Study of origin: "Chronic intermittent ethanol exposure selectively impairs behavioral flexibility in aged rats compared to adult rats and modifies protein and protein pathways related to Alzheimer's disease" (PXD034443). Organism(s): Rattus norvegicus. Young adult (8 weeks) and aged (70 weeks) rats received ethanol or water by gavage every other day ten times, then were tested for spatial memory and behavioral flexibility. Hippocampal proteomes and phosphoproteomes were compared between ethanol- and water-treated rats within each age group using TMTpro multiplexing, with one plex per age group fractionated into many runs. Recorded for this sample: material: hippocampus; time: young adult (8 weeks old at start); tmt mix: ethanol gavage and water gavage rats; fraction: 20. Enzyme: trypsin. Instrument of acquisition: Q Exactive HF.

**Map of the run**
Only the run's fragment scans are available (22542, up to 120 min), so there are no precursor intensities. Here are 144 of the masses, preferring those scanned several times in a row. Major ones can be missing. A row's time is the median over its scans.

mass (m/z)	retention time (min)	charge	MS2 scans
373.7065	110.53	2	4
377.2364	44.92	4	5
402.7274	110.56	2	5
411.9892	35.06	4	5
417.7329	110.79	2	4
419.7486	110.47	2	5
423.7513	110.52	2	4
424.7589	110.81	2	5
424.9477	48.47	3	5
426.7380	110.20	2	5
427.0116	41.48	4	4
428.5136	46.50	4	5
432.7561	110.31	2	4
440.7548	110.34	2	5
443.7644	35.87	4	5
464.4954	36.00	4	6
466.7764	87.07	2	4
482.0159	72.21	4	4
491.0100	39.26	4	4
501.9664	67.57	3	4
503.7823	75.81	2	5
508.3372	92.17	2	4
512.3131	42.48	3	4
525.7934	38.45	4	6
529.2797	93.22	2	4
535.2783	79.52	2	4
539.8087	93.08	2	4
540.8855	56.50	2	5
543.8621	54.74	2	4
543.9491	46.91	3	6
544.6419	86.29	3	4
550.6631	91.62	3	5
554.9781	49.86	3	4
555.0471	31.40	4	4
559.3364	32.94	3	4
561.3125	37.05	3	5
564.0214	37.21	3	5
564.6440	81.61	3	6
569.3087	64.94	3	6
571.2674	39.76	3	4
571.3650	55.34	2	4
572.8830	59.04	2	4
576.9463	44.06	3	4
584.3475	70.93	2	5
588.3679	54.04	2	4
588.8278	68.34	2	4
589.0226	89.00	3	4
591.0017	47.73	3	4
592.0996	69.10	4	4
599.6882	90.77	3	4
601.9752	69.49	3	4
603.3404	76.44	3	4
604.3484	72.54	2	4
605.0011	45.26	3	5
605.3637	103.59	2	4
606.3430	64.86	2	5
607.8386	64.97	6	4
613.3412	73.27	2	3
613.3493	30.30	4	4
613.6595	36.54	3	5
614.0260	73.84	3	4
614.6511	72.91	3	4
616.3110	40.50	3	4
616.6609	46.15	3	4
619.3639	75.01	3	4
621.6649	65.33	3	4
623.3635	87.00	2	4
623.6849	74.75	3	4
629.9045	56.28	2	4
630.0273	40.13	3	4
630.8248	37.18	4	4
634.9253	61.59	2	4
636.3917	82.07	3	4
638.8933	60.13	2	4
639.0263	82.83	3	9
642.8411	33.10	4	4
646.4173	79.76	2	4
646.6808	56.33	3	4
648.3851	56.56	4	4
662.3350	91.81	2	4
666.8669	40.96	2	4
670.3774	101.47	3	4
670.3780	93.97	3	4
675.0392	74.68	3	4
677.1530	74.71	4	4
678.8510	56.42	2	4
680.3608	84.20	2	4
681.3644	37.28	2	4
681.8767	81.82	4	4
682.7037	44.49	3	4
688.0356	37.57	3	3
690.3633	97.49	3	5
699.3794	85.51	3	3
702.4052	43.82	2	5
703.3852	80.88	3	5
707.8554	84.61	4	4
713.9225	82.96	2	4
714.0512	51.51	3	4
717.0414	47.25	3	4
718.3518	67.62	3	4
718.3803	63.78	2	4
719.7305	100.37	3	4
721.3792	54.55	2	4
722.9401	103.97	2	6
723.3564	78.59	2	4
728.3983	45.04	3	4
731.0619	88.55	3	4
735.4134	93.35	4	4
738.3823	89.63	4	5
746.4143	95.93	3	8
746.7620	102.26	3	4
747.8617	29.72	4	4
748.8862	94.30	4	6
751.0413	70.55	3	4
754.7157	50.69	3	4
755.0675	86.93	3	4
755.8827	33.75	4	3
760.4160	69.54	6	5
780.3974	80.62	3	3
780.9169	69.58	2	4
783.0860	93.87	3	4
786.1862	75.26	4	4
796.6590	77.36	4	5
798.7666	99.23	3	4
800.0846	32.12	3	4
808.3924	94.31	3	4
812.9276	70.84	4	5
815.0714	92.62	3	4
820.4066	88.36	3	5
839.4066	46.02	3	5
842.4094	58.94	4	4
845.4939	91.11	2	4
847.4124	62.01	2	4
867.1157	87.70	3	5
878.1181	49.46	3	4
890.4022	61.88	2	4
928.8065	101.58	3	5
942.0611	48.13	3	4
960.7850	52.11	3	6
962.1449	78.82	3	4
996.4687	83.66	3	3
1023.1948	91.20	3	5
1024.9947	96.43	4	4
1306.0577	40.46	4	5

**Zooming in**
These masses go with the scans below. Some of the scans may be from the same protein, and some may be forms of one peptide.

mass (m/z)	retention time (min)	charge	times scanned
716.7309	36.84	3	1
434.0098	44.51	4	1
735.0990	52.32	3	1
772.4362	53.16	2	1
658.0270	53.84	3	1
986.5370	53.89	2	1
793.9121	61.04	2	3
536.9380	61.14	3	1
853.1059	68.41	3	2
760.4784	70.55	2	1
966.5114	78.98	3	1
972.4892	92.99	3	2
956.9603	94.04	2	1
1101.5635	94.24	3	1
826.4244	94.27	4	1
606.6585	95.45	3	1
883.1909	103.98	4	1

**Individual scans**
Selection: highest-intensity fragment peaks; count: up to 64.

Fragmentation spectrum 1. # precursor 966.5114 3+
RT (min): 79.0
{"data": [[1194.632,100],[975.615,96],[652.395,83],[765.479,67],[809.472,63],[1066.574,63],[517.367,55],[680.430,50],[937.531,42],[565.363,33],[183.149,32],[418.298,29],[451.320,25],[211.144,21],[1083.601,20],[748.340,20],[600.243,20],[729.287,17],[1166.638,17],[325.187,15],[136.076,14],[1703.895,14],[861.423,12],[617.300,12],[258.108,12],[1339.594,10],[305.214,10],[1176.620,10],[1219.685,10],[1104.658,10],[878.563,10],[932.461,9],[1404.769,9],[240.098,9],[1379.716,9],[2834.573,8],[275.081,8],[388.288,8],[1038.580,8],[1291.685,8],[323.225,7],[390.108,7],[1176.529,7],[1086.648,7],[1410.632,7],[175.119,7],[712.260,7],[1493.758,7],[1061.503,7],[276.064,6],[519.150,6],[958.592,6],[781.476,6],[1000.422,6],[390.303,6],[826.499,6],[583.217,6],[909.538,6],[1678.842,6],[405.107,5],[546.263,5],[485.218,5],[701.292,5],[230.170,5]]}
Best match: (tmtpro)-LVYEQEQPLNC(cam)DEPILSNK(tmtpro) - confident, 99%
Peak identities: y_1 451.320, y_2 565.363, y_3 652.395, y_4 765.479, y_5 878.563, y_6 975.615, y_7 1104.658, y_8 1219.685, y_9 1379.716, y_10 1493.758, y_12 1703.895, b_1 418.298, b_2 517.367, b_3 680.430, b_4 809.472, b_5 937.531, b_6 1066.574, b_7 1194.632, b_8 1291.685, b_9 1404.769, b_11 1678.842, y_6-17 958.592, y_7-18 1086.648, b_7-18 1176.620, a_1 390.303, a_4 781.476, a_5 909.538, a_6 1038.580, a_7 1166.638, int. PL-28 183.149, int. PL 211.144, int. EQ-18 240.098, int. EQ 258.108, int. NC(cam) 275.081, int. C(cam)D 276.064, int. PLN 325.187, int. NC(cam)D 390.108, int. C(cam)DE 405.107, int. PLNC(cam) 485.218, int. NC(cam)DE 519.150, int. PLNC(cam)D 600.243, int. PLNC(cam)DE 729.287, Imm-Y 136.076, intact tag 305.214

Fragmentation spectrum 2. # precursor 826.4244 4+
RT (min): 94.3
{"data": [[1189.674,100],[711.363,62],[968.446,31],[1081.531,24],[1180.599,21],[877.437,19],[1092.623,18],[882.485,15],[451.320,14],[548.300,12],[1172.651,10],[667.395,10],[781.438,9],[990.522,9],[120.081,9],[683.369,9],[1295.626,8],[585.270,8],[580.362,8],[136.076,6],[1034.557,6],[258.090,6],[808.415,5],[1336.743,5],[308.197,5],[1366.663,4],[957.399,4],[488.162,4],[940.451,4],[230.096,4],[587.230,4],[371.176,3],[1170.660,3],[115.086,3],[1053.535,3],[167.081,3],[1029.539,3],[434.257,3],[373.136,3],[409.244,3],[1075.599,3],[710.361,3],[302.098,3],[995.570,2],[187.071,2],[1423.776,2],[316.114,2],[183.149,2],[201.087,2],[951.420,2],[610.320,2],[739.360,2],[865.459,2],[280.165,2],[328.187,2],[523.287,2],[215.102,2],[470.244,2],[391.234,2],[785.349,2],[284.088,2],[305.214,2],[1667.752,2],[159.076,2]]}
Best match: (tmtpro)-ENYPC(cam)LVDAEGDVISFPPITNSEK(tmtpro) - confident, 99%
Peak identities: y_1 451.320, y_2 580.362, y_3 667.395, y_4 781.438, y_5 882.485, y_6 995.570, y_7 1092.623, y_8 1189.674, y_9 1336.743, y_10 1423.776, b_1 434.257, b_2 548.300, b_3 711.363, b_4 808.415, b_5 968.446, b_6 1081.531, b_7 1180.599, b_8 1295.626, b_9 1366.663, b_12 1667.752, y_5-17 865.459, y_7-17 1075.599, y_8-17 1172.651, y_17-17^2 1053.535, b_5-17 951.420, a_3 683.369, a_5 940.451, int. DA-28 159.076, int. DA 187.071, int. AE 201.087, int. VD 215.102, int. PC(cam)-28 230.096, int. PC(cam) 258.090, int. EGD-18 284.088, int. EGD 302.098, int. PPI 308.197, int. DAE 316.114, int. LVD 328.187, int. PC(cam)L 371.176, int. DAEG 373.136, int. PPIT 409.244, int. PC(cam)LV 470.244, int. PPITN 523.287, int. PC(cam)LVD 585.270, int. PPITNS 610.320, Imm-F 120.081, Imm-Y 136.076, intact tag 305.214

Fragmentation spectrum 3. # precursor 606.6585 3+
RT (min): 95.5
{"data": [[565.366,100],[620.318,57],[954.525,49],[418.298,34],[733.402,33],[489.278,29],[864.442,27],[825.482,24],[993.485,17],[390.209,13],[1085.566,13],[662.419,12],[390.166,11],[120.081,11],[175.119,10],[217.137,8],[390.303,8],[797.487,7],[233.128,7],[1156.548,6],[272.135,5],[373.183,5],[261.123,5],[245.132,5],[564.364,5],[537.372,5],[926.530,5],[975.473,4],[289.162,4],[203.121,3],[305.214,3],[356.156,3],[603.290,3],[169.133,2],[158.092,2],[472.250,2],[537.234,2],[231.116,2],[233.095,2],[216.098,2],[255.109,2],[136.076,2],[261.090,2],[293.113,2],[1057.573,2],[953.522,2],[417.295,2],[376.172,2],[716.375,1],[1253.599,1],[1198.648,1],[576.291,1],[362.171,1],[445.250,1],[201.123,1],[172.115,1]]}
Best match: (tmtpro)-IFPYEMLMVTNR - confident, 99%
Peak identities: y_1 175.119, y_2 289.162, y_3 390.209, y_4 489.278, y_5 620.318, y_6 733.402, y_7 864.442, y_8 993.485, y_9 1156.548, y_10 1253.599, b_1 418.298, b_2 565.366, b_3 662.419, b_4 825.482, b_5 954.525, b_6 1085.566, b_7 1198.648, y_1-17 158.092, y_2-17 272.135, y_3-17 373.183, y_4-17 472.250, y_5-17 603.290, y_6-17 716.375, y_8-18 975.473, a_1 390.303, a_2 537.372, a_4 797.487, a_5 926.530, a_6 1057.573, int. VT 201.123, int. MV-28 203.121, int. TN 216.098, int. ML-28 217.137, int. MV 231.116, int. EM-28 233.095, int. PY-28 233.128, int. ML 245.132, int. EM 261.090, int. PY 261.123, int. YE 293.113, int. MLM 376.172, int. PYE 390.166, int. LMVT 445.250, int. FPYE 537.234, Imm-F 120.081, Imm-Y 136.076, intact tag 305.214

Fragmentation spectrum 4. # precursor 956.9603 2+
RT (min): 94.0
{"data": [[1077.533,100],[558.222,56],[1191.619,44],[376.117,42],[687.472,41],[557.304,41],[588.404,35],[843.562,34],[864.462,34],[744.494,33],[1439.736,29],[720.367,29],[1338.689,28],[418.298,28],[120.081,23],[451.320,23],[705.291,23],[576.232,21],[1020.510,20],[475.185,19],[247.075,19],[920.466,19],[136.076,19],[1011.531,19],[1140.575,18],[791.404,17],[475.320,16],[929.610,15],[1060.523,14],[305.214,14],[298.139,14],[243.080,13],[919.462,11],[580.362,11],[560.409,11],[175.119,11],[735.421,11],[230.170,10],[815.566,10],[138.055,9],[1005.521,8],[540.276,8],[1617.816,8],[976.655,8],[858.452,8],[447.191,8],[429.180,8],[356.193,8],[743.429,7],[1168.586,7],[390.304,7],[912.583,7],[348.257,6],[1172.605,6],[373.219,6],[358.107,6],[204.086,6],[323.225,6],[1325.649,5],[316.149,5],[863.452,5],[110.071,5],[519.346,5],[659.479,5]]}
Best match: (ac)-SMDVTFLGTGAAYPSPTR - confident, 99%
Peak identities: y_1 175.119, y_3 373.219, y_5 557.304, y_6 720.367, y_7 791.404, y_9 919.462, y_10 1020.510, y_11 1077.533, b_3 376.117, b_4 475.185, b_5 576.232, y_3-17 356.193, y_5-17 540.276, y_12-18 1172.605, b_2-18 243.080, b_3-18 358.107, b_5-18 558.222, b_6-18 705.291, a_4 447.191, int. MD 247.075, int. DVT-18 298.139, int. DVT 316.149, Imm-F 120.081, Imm-Y 136.076

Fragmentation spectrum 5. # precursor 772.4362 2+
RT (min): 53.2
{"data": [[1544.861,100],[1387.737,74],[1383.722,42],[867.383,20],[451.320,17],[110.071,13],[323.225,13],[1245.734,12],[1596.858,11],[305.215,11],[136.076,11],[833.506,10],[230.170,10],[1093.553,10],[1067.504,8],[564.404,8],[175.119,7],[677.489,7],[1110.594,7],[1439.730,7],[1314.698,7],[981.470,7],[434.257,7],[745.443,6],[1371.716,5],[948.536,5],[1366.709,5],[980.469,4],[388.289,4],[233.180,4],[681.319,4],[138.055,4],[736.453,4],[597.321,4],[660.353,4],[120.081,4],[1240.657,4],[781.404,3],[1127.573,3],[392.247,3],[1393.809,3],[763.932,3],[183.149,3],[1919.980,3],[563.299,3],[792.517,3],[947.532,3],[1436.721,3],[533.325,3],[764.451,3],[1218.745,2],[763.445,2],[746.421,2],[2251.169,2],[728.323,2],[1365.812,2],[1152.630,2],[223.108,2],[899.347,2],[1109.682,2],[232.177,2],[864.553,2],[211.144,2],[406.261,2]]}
Best match: (tmtpro)-SC(cam)EADILK(tmtpro) - confident, 99%
Peak identities: y_1 451.320, y_2 564.404, y_3 677.489, y_4 792.517, y_7 1152.630, b_1 392.247, b_3 681.319, b_5 867.383, b_6 980.469, b_7 1093.553, intact tag 305.215

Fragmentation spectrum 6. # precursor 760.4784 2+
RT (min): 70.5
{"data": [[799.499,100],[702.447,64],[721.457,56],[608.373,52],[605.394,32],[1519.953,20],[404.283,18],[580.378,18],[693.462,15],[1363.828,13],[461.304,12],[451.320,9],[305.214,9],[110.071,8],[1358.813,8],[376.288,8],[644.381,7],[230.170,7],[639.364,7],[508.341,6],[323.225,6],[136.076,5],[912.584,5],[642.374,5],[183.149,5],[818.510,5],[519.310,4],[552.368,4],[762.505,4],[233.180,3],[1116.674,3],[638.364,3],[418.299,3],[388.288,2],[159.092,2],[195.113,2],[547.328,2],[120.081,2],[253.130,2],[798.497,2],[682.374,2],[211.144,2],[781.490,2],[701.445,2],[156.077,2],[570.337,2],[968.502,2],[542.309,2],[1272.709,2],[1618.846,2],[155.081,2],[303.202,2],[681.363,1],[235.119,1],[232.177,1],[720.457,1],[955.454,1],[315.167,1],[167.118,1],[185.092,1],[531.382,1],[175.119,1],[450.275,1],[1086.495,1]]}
Best match: (tmtpro)-VGFLPPPGK(tmtpro) - confident, 99%
Peak identities: y_1 451.320, y_2 508.341, y_3 605.394, y_4 702.447, y_5 799.499, y_6 912.584, y_8 1116.674, b_1 404.283, b_2 461.304, b_3 608.373, b_4 721.457, b_5 818.510, a_1 376.288, a_3 580.378, a_4 693.462, precursor 1519.953, int. PG 155.081, int. PP-28 167.118, int. LP-28 183.149, int. PP 195.113, int. LP 211.144, Imm-F 120.081, intact tag 305.214

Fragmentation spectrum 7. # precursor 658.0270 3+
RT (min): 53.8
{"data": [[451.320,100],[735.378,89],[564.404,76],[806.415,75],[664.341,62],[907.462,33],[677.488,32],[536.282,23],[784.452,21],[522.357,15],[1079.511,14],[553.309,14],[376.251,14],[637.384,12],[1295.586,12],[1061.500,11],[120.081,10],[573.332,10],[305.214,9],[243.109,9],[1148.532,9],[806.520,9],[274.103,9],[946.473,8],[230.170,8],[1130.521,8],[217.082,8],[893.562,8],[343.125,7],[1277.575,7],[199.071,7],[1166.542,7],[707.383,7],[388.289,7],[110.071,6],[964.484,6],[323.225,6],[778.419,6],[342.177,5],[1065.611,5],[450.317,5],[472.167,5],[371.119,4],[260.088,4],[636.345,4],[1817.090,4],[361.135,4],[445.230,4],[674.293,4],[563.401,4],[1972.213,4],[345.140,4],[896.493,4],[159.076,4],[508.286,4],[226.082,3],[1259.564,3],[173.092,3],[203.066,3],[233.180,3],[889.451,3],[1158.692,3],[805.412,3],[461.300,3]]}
Best match: (tmtpro)-AC(cam)QAATGDSELLK(tmtpro) - confident, 99%
Peak identities: y_1 451.320, y_2 564.404, y_3 677.488, y_5 893.562, y_7 1065.611, b_1 376.251, b_2 536.282, b_3 664.341, b_4 735.378, b_5 806.415, b_6 907.462, b_7 964.484, b_8 1079.511, b_9 1166.542, b_10 1295.586, b_6-18 889.451, b_7-18 946.473, b_8-18 1061.500, b_9-18 1148.532, b_10-18 1277.575, a_2 508.286, a_3 636.345, a_4 707.383, a_5 778.419, int. TG 159.076, int. AT 173.092, int. SE-18 199.071, int. DS 203.066, int. SE 217.082, int. GDS 260.088, int. TGD 274.103, int. ATGD 345.140, int. TGDS 361.135, intact tag 305.214

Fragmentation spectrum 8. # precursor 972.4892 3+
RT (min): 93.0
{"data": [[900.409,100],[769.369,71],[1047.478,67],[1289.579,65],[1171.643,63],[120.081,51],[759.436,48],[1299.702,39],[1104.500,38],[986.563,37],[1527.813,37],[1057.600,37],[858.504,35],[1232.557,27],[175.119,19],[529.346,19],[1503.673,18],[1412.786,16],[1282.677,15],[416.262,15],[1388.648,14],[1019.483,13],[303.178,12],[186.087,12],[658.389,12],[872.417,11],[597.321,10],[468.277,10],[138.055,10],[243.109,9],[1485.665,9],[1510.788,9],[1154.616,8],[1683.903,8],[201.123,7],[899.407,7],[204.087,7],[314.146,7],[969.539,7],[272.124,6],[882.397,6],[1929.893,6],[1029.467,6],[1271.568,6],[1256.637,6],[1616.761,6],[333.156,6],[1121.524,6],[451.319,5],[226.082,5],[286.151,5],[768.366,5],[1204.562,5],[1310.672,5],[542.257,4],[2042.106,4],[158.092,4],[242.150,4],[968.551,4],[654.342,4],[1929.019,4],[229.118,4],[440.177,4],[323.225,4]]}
Best match: (tmtpro)-YEGDMFGQGVDLQNAQVTELLQR - confident, 99%
Peak identities: y_1 175.119, y_2 303.178, y_3 416.262, y_4 529.346, y_5 658.389, y_6 759.436, y_7 858.504, y_8 986.563, y_9 1057.600, y_10 1171.643, y_11 1299.702, y_12 1412.786, y_13 1527.813, y_15 1683.903, b_1 468.277, b_2 597.321, b_3 654.342, b_4 769.369, b_5 900.409, b_6 1047.478, b_7 1104.500, b_8 1232.557, b_9 1289.579, b_10 1388.648, b_11 1503.673, b_12 1616.761, b_15 1929.893, y_1-17 158.092, y_2-17 286.151, y_8-18 968.551, y_8-17 969.539, y_10-17 1154.616, y_11-17 1282.677, y_13-17 1510.788, b_5-18 882.397, b_6-18 1029.467, b_9-18 1271.568, b_11-18 1485.665, a_5 872.417, a_6 1019.483, a_8 1204.562, int. GQ 186.087, int. VT 201.123, int. DL 229.118, int. LQ 242.150, int. QN 243.109, int. GVD 272.124, int. QNA 314.146, int. FGQ 333.156, Imm-F 120.081

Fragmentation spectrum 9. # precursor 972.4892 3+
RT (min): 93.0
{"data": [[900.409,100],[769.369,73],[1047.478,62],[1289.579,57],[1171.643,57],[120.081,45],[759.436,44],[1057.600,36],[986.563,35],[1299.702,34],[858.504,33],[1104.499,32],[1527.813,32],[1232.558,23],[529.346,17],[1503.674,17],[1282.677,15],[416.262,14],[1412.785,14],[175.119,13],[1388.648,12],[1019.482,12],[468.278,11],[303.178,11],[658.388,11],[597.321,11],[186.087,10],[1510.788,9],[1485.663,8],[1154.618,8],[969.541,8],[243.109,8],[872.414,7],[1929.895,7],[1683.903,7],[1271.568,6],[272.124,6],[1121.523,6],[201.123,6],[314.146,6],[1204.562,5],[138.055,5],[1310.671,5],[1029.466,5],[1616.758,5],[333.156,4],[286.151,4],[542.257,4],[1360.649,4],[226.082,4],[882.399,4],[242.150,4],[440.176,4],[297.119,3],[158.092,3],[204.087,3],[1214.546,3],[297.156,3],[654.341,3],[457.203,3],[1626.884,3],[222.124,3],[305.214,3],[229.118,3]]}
The same precursor as scan 8 and at about the same time. Recurring here: scan 8's y_7, y_8, y_9, y_10, y_11, y_12, y_13 and y_15.
Best match: (tmtpro)-YEGDMFGQGVDLQNAQVTELLQR - confident, 99%
Peak identities: y_1 175.119, y_2 303.178, y_3 416.262, y_4 529.346, y_5 658.388, y_6 759.436, y_7 858.504, y_8 986.563, y_9 1057.600, y_10 1171.643, y_11 1299.702, y_12 1412.785, y_13 1527.813, y_14 1626.884, y_15 1683.903, b_1 468.278, b_2 597.321, b_3 654.341, b_4 769.369, b_5 900.409, b_6 1047.478, b_7 1104.499, b_8 1232.558, b_9 1289.579, b_10 1388.648, b_11 1503.674, b_12 1616.758, b_15 1929.895, y_1-17 158.092, y_2-17 286.151, y_8-17 969.541, y_10-17 1154.618, y_11-17 1282.677, y_13-17 1510.788, b_5-18 882.399, b_6-18 1029.466, b_8-18 1214.546, b_9-18 1271.568, b_11-18 1485.663, a_5 872.414, a_6 1019.482, a_8 1204.562, a_10 1360.649, int. GQ 186.087, int. VT 201.123, int. DL 229.118, int. LQ 242.150, int. QN 243.109, int. GVD 272.124, int. QNA 314.146, int. FGQ 333.156, Imm-F 120.081, intact tag 305.214

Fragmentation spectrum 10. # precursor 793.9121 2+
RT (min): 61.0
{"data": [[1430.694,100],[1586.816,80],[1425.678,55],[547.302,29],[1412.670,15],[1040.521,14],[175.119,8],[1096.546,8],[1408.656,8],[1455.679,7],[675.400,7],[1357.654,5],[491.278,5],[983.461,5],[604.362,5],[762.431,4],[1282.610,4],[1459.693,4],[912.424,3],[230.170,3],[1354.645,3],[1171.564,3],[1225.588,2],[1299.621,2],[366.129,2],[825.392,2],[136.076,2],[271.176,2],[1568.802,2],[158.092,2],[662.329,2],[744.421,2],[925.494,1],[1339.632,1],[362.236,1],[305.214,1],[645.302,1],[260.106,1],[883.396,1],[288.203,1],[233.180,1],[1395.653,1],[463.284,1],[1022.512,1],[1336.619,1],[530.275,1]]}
Best match: (tmtpro)-GELASYDMQLR - confident, 99%
Peak identities: y_1 175.119, y_2 288.203, y_4 547.302, y_5 662.329, y_6 825.392, y_7 912.424, y_8 983.461, y_9 1096.546, y_10 1225.588, b_1 362.236, b_2 491.278, b_3 604.362, b_4 675.400, b_5 762.431, b_6 925.494, b_7 1040.521, b_8 1171.564, b_9 1299.621, y_1-17 158.092, y_2-17 271.176, y_4-17 530.275, y_5-17 645.302, b_5-18 744.421, b_7-18 1022.512, a_2 463.284, precursor 1586.816, int. SYD 366.129, Imm-Y 136.076, intact tag 305.214

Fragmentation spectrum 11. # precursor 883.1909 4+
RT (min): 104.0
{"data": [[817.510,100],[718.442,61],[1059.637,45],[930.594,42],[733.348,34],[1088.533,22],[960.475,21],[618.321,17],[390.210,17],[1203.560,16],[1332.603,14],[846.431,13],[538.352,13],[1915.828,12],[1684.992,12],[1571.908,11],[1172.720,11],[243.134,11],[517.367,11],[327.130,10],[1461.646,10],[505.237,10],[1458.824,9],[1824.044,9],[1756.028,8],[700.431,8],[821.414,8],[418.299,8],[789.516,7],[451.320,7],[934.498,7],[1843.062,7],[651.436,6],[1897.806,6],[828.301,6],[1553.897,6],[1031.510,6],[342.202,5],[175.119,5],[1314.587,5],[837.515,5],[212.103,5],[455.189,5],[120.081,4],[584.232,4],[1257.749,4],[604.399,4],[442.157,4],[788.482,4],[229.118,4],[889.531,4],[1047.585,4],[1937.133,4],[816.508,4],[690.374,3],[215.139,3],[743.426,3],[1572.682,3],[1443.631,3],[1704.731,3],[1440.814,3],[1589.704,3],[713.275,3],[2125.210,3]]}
Best match: (tmtpro)-LVSNVIELLDVDPNDQEEDGANIDLDSQR - confident, 99%
Peak identities: y_1 175.119, y_3 390.210, y_4 505.237, y_5 618.321, y_6 733.348, y_7 846.431, y_8 960.475, y_9 1031.510, y_10 1088.533, y_11 1203.560, y_12 1332.603, y_13 1461.646, y_14 1589.704, y_15 1704.731, y_17 1915.828, b_1 418.299, b_2 517.367, b_3 604.399, b_4 718.442, b_5 817.510, b_6 930.594, b_7 1059.637, b_8 1172.720, y_12-18 1314.587, y_13-18 1443.631, y_14-17 1572.682, y_17-18 1897.806, b_4-18 700.431, a_5 789.516, int. PN 212.103, int. IE-28 215.139, int. LD 229.118, int. IE 243.134, int. DPN 327.130, int. VIE 342.202, int. DPND 442.157, int. PNDQ 455.189, int. PNDQE 584.232, int. PNDQEE 713.275

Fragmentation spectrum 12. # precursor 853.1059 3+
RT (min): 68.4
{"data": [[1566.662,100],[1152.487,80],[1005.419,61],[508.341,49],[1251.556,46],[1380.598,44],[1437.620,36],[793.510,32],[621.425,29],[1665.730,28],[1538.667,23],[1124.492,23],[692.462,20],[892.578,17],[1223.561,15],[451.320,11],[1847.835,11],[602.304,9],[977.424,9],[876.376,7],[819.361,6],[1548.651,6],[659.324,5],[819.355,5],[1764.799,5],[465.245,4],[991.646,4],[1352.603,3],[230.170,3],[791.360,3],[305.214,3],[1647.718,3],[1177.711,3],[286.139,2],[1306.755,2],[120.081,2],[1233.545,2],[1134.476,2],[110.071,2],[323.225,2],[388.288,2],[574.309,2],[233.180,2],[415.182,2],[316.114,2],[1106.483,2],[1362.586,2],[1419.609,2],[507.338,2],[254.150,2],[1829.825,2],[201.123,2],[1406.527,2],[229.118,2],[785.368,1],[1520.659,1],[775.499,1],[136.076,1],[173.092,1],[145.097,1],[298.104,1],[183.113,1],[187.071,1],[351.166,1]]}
Best match: (tmtpro)-C(cam)HGC(cam)GEFVEGEVVTALGK(tmtpro) - confident, 99%
Peak identities: y_1 451.320, y_2 508.341, y_3 621.425, y_4 692.462, y_5 793.510, y_6 892.578, y_7 991.646, y_9 1177.711, y_10 1306.755, b_1 465.245, b_2 602.304, b_3 659.324, b_4 819.355, b_5 876.376, b_6 1005.419, b_7 1152.487, b_8 1251.556, b_9 1380.598, b_10 1437.620, b_11 1566.662, b_12 1665.730, b_13 1764.799, y_5-18 775.499, b_7-18 1134.476, b_8-18 1233.545, b_9-18 1362.586, b_10-18 1419.609, b_11-18 1548.651, b_12-18 1647.718, b_14-18 1847.835, a_2 574.309, a_4 791.360, a_6 977.424, a_7 1124.492, a_8 1223.561, a_9 1352.603, a_11 1538.667, int. TA-28 145.097, int. TA 173.092, int. VT-18 183.113, int. GE 187.071, int. VT 201.123, int. VE 229.118, int. VEG 286.139, int. EGE-18 298.104, int. EGE 316.114, int. VEGE 415.182, Imm-H 110.071, Imm-F 120.081, intact tag 305.214

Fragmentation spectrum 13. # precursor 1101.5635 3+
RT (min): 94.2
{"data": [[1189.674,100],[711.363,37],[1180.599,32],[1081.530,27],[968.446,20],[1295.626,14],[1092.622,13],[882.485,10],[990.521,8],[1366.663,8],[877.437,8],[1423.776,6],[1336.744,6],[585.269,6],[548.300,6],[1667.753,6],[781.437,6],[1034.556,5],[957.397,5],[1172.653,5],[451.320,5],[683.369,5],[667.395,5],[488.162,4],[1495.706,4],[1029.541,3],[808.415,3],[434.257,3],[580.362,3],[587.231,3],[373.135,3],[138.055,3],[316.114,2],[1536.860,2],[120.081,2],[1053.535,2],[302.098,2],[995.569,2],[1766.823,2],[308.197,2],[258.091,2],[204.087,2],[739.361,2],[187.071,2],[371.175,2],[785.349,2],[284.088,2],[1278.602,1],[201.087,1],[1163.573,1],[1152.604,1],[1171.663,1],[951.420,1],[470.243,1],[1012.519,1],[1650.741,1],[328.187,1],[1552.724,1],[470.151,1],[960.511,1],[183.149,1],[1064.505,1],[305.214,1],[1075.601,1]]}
The same neutral mass as scan 2, in a different charge state and at about the same time. The peaks in common include scan 2's y_3, y_4, y_5, y_6, y_7, y_8, y_9 and y_10.
Best match: (tmtpro)-ENYPC(cam)LVDAEGDVISFPPITNSEK(tmtpro) - confident, 99%
Peak identities: y_1 451.320, y_2 580.362, y_3 667.395, y_4 781.437, y_5 882.485, y_6 995.569, y_7 1092.622, y_8 1189.674, y_9 1336.744, y_10 1423.776, y_11 1536.860, b_1 434.257, b_2 548.300, b_3 711.363, b_4 808.415, b_5 968.446, b_6 1081.530, b_7 1180.599, b_8 1295.626, b_9 1366.663, b_10 1495.706, b_11 1552.724, b_12 1667.753, b_13 1766.823, y_7-17 1075.601, y_8-18 1171.663, y_8-17 1172.653, y_17-17^2 1053.535, b_5-17 951.420, b_6-17 1064.505, b_7-17 1163.573, b_8-17 1278.602, b_12-17 1650.741, a_3 683.369, a_7 1152.604, int. DA 187.071, int. AE 201.087, int. PC(cam) 258.091, int. EGD-18 284.088, int. EGD 302.098, int. PPI 308.197, int. DAE 316.114, int. LVD 328.187, int. PC(cam)L 371.175, int. DAEG 373.135, int. PC(cam)LV 470.243, int. PC(cam)LVD 585.269, Imm-F 120.081, intact tag 305.214

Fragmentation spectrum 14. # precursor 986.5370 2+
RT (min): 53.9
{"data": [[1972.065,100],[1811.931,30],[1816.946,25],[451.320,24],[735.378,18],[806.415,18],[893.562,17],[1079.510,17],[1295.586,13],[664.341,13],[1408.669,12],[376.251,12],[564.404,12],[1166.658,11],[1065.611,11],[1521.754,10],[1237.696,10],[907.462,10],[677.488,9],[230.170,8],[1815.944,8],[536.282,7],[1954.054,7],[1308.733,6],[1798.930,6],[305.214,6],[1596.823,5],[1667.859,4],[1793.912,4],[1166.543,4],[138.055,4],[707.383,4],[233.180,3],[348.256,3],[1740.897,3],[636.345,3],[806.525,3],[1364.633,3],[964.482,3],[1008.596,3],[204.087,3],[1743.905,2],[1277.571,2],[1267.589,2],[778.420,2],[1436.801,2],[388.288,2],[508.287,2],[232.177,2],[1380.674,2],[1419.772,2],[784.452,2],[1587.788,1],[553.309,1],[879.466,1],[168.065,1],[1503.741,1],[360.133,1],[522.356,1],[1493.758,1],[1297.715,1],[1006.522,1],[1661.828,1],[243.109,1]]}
Same neutral mass as scan 7, at another charge and at about the same time. The peaks in common include that scan's b_8, b_9, b_10, y_1, y_2, y_3, y_5 and y_7.
Best match: (tmtpro)-AC(cam)QAATGDSELLK(tmtpro) - confident, 99%
Peak identities: y_1 451.320, y_2 564.404, y_3 677.488, y_4 806.525, y_5 893.562, y_6 1008.596, y_7 1065.611, y_8 1166.658, y_9 1237.696, y_10 1308.733, y_11 1436.801, y_12 1596.823, b_1 376.251, b_2 536.282, b_3 664.341, b_4 735.378, b_5 806.415, b_6 907.462, b_7 964.482, b_8 1079.510, b_9 1166.543, b_10 1295.586, b_11 1408.669, b_12 1521.754, y_11-17 1419.772, b_10-18 1277.571, b_12-18 1503.741, a_1 348.256, a_2 508.287, a_3 636.345, a_4 707.383, a_5 778.420, a_6 879.466, a_10 1267.589, a_11 1380.674, a_12 1493.758, precursor 1972.065, int. C(cam)QA 360.133, intact tag 305.214

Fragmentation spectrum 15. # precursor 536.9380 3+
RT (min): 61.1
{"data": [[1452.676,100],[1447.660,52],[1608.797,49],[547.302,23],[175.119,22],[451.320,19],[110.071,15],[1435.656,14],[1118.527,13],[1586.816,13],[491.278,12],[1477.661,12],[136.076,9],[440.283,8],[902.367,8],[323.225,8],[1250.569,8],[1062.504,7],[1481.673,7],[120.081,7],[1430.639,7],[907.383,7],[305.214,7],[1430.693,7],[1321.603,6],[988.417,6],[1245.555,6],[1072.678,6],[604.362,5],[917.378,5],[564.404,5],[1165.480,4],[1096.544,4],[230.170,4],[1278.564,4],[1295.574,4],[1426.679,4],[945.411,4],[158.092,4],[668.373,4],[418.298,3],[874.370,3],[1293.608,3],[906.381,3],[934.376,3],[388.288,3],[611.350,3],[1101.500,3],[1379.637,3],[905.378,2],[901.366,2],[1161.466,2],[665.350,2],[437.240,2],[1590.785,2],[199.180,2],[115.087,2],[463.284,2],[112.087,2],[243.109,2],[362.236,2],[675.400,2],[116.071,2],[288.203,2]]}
Best match: not identified

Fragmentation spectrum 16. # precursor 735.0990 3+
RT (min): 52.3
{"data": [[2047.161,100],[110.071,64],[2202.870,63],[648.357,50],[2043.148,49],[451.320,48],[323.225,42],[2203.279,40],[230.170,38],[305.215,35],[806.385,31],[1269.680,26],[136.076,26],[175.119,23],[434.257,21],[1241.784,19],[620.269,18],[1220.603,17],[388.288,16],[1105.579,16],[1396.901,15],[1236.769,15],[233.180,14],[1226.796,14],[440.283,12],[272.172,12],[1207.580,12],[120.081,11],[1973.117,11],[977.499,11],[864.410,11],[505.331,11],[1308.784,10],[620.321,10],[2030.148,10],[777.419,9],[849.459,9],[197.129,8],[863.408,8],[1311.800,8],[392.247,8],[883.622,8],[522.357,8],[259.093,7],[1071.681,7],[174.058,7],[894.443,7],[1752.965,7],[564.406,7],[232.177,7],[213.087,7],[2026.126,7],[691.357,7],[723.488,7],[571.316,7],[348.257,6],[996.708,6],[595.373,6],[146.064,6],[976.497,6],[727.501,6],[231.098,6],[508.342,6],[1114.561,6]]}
Best match: (tmtpro)-EGEADGITELK(tmtpro)K(tmtpro) selected as M+1 - confident, 99%
Peak identities: y_1 451.320, y_2 883.622, y_3 996.708, y_5 1226.796, y_7 1396.901, b_1 434.257, b_3 620.321, b_4 691.357, b_5 806.385, b_6 863.408, b_7 976.497, intact tag 305.215, b_6 M+1 864.410, b_7 M+1 977.499

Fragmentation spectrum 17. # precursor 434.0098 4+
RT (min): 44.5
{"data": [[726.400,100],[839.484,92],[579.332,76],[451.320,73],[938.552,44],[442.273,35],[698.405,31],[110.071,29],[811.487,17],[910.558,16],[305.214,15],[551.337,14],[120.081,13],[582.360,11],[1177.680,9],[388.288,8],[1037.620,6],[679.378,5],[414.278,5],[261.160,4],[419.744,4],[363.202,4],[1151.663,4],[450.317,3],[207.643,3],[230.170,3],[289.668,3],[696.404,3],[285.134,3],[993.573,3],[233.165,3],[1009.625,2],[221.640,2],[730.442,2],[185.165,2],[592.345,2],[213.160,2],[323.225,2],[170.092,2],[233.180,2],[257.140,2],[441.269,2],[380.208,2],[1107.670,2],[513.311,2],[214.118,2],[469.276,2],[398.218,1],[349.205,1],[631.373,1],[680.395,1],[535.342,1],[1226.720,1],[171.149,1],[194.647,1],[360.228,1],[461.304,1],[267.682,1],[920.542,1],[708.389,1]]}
Best match: (tmtpro)-HHFLVVNMK(tmtpro) - confident, 99%
Peak identities: y_1 451.320, y_2 582.360, y_3 696.404, b_1 442.273, b_1^2 221.640, b_2 579.332, b_3 726.400, b_4 839.484, b_5 938.552, b_6 1037.620, b_7 1151.663, y_3-17 679.378, b_3-18 708.389, b_5-18 920.542, a_1 414.278, a_2 551.337, a_3 698.405, a_4 811.487, a_5 910.558, a_6 1009.625, int. LV-28 185.165, int. LV 213.160, int. VN 214.118, int. FL-28 233.165, int. HF-28 257.140, int. FL 261.160, int. HF 285.134, int. FLV 360.228, int. HFL 398.218, Imm-H 110.071, Imm-F 120.081, intact tag 305.214

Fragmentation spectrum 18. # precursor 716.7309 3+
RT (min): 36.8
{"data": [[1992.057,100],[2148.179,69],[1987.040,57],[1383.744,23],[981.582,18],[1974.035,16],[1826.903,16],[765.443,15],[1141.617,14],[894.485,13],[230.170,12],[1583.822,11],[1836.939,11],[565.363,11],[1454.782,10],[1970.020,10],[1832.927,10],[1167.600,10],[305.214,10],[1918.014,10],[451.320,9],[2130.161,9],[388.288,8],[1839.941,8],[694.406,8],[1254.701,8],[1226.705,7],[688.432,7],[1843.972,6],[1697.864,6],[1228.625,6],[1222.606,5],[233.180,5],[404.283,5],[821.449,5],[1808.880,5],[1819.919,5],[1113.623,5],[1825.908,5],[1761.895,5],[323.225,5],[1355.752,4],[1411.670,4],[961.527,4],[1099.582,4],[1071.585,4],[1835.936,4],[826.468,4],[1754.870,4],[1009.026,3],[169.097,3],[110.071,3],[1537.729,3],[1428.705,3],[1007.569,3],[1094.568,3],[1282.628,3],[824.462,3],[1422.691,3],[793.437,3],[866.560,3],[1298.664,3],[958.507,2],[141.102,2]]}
Best match: (tmtpro)-K(tmtpro)EDC(cam)IEAENK(tmtpro) - confident, 99%
Peak identities: y_1 451.320, y_2 565.363, y_3 694.406, y_4 765.443, y_5 894.485, y_6 1007.569, y_7 1167.600, y_8 1282.628, y_9 1411.670, b_2 866.560, b_3 981.582, b_4 1141.617, b_5 1254.701, b_6 1383.744, b_7 1454.782, b_8 1583.822, b_9 1697.864, a_4 1113.623, a_5 1226.705, a_6 1355.752, precursor 2148.179, intact tag 305.214

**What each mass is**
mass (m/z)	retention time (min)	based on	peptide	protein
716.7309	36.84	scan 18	(tmtpro)-K(tmtpro)EDC(cam)IEAENK(tmtpro)	Dzip3
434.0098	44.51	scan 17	(tmtpro)-HHFLVVNMK(tmtpro)	Pebp1
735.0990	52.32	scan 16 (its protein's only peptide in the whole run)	(tmtpro)-EGEADGITELK(tmtpro)K(tmtpro) selected as M+1	Elac1 (rests on one peptide)
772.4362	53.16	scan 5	(tmtpro)-SC(cam)EADILK(tmtpro)	Dzip3
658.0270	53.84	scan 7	(tmtpro)-AC(cam)QAATGDSELLK(tmtpro)	Tln2
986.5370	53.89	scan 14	(tmtpro)-AC(cam)QAATGDSELLK(tmtpro)	Tln2
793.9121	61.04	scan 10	(tmtpro)-GELASYDMQLR	Idh3B
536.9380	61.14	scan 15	unassigned	-
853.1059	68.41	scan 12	(tmtpro)-C(cam)HGC(cam)GEFVEGEVVTALGK(tmtpro)	Ablim1
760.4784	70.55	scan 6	(tmtpro)-VGFLPPPGK(tmtpro)	Apeh
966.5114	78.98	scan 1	(tmtpro)-LVYEQEQPLNC(cam)DEPILSNK(tmtpro)	Pebp1
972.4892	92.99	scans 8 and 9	(tmtpro)-YEGDMFGQGVDLQNAQVTELLQR	Stat2
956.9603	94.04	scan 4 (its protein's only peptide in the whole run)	(ac)-SMDVTFLGTGAAYPSPTR	Elac1 (rests on one peptide)
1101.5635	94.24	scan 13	(tmtpro)-ENYPC(cam)LVDAEGDVISFPPITNSEK(tmtpro)	Lrrc47
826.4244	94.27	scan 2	(tmtpro)-ENYPC(cam)LVDAEGDVISFPPITNSEK(tmtpro)	Lrrc47
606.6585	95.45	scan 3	(tmtpro)-IFPYEMLMVTNR	Ablim1
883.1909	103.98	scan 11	(tmtpro)-LVSNVIELLDVDPNDQEEDGANIDLDSQR	Psmc3

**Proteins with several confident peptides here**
- Scans 1 and 17: 2 peptides of Phosphatidylethanolamine-binding protein 1 (Pebp1, P31044). These scans cover residues 85-93 and 123-141 of its 187 residues.
- Scans 3 and 12: 2 peptides of Actin-binding LIM protein 1 (Ablim1, A0A8I5Y6A1). These scans cover residues 185-202 and 826-837 of its 889 residues.
- Scans 4 and 16: 2 peptides of Zinc phosphodiesterase ELAC protein 1 (Elac1, D3ZB91). These scans cover residues 2-19 and 325-336 of its 362 residues.
- Scans 5 and 18: 2 peptides of RING-type E3 ubiquitin transferase (Dzip3, D4A1V8). These scans cover residues 152-161 and 261-268 of its 1204 residues.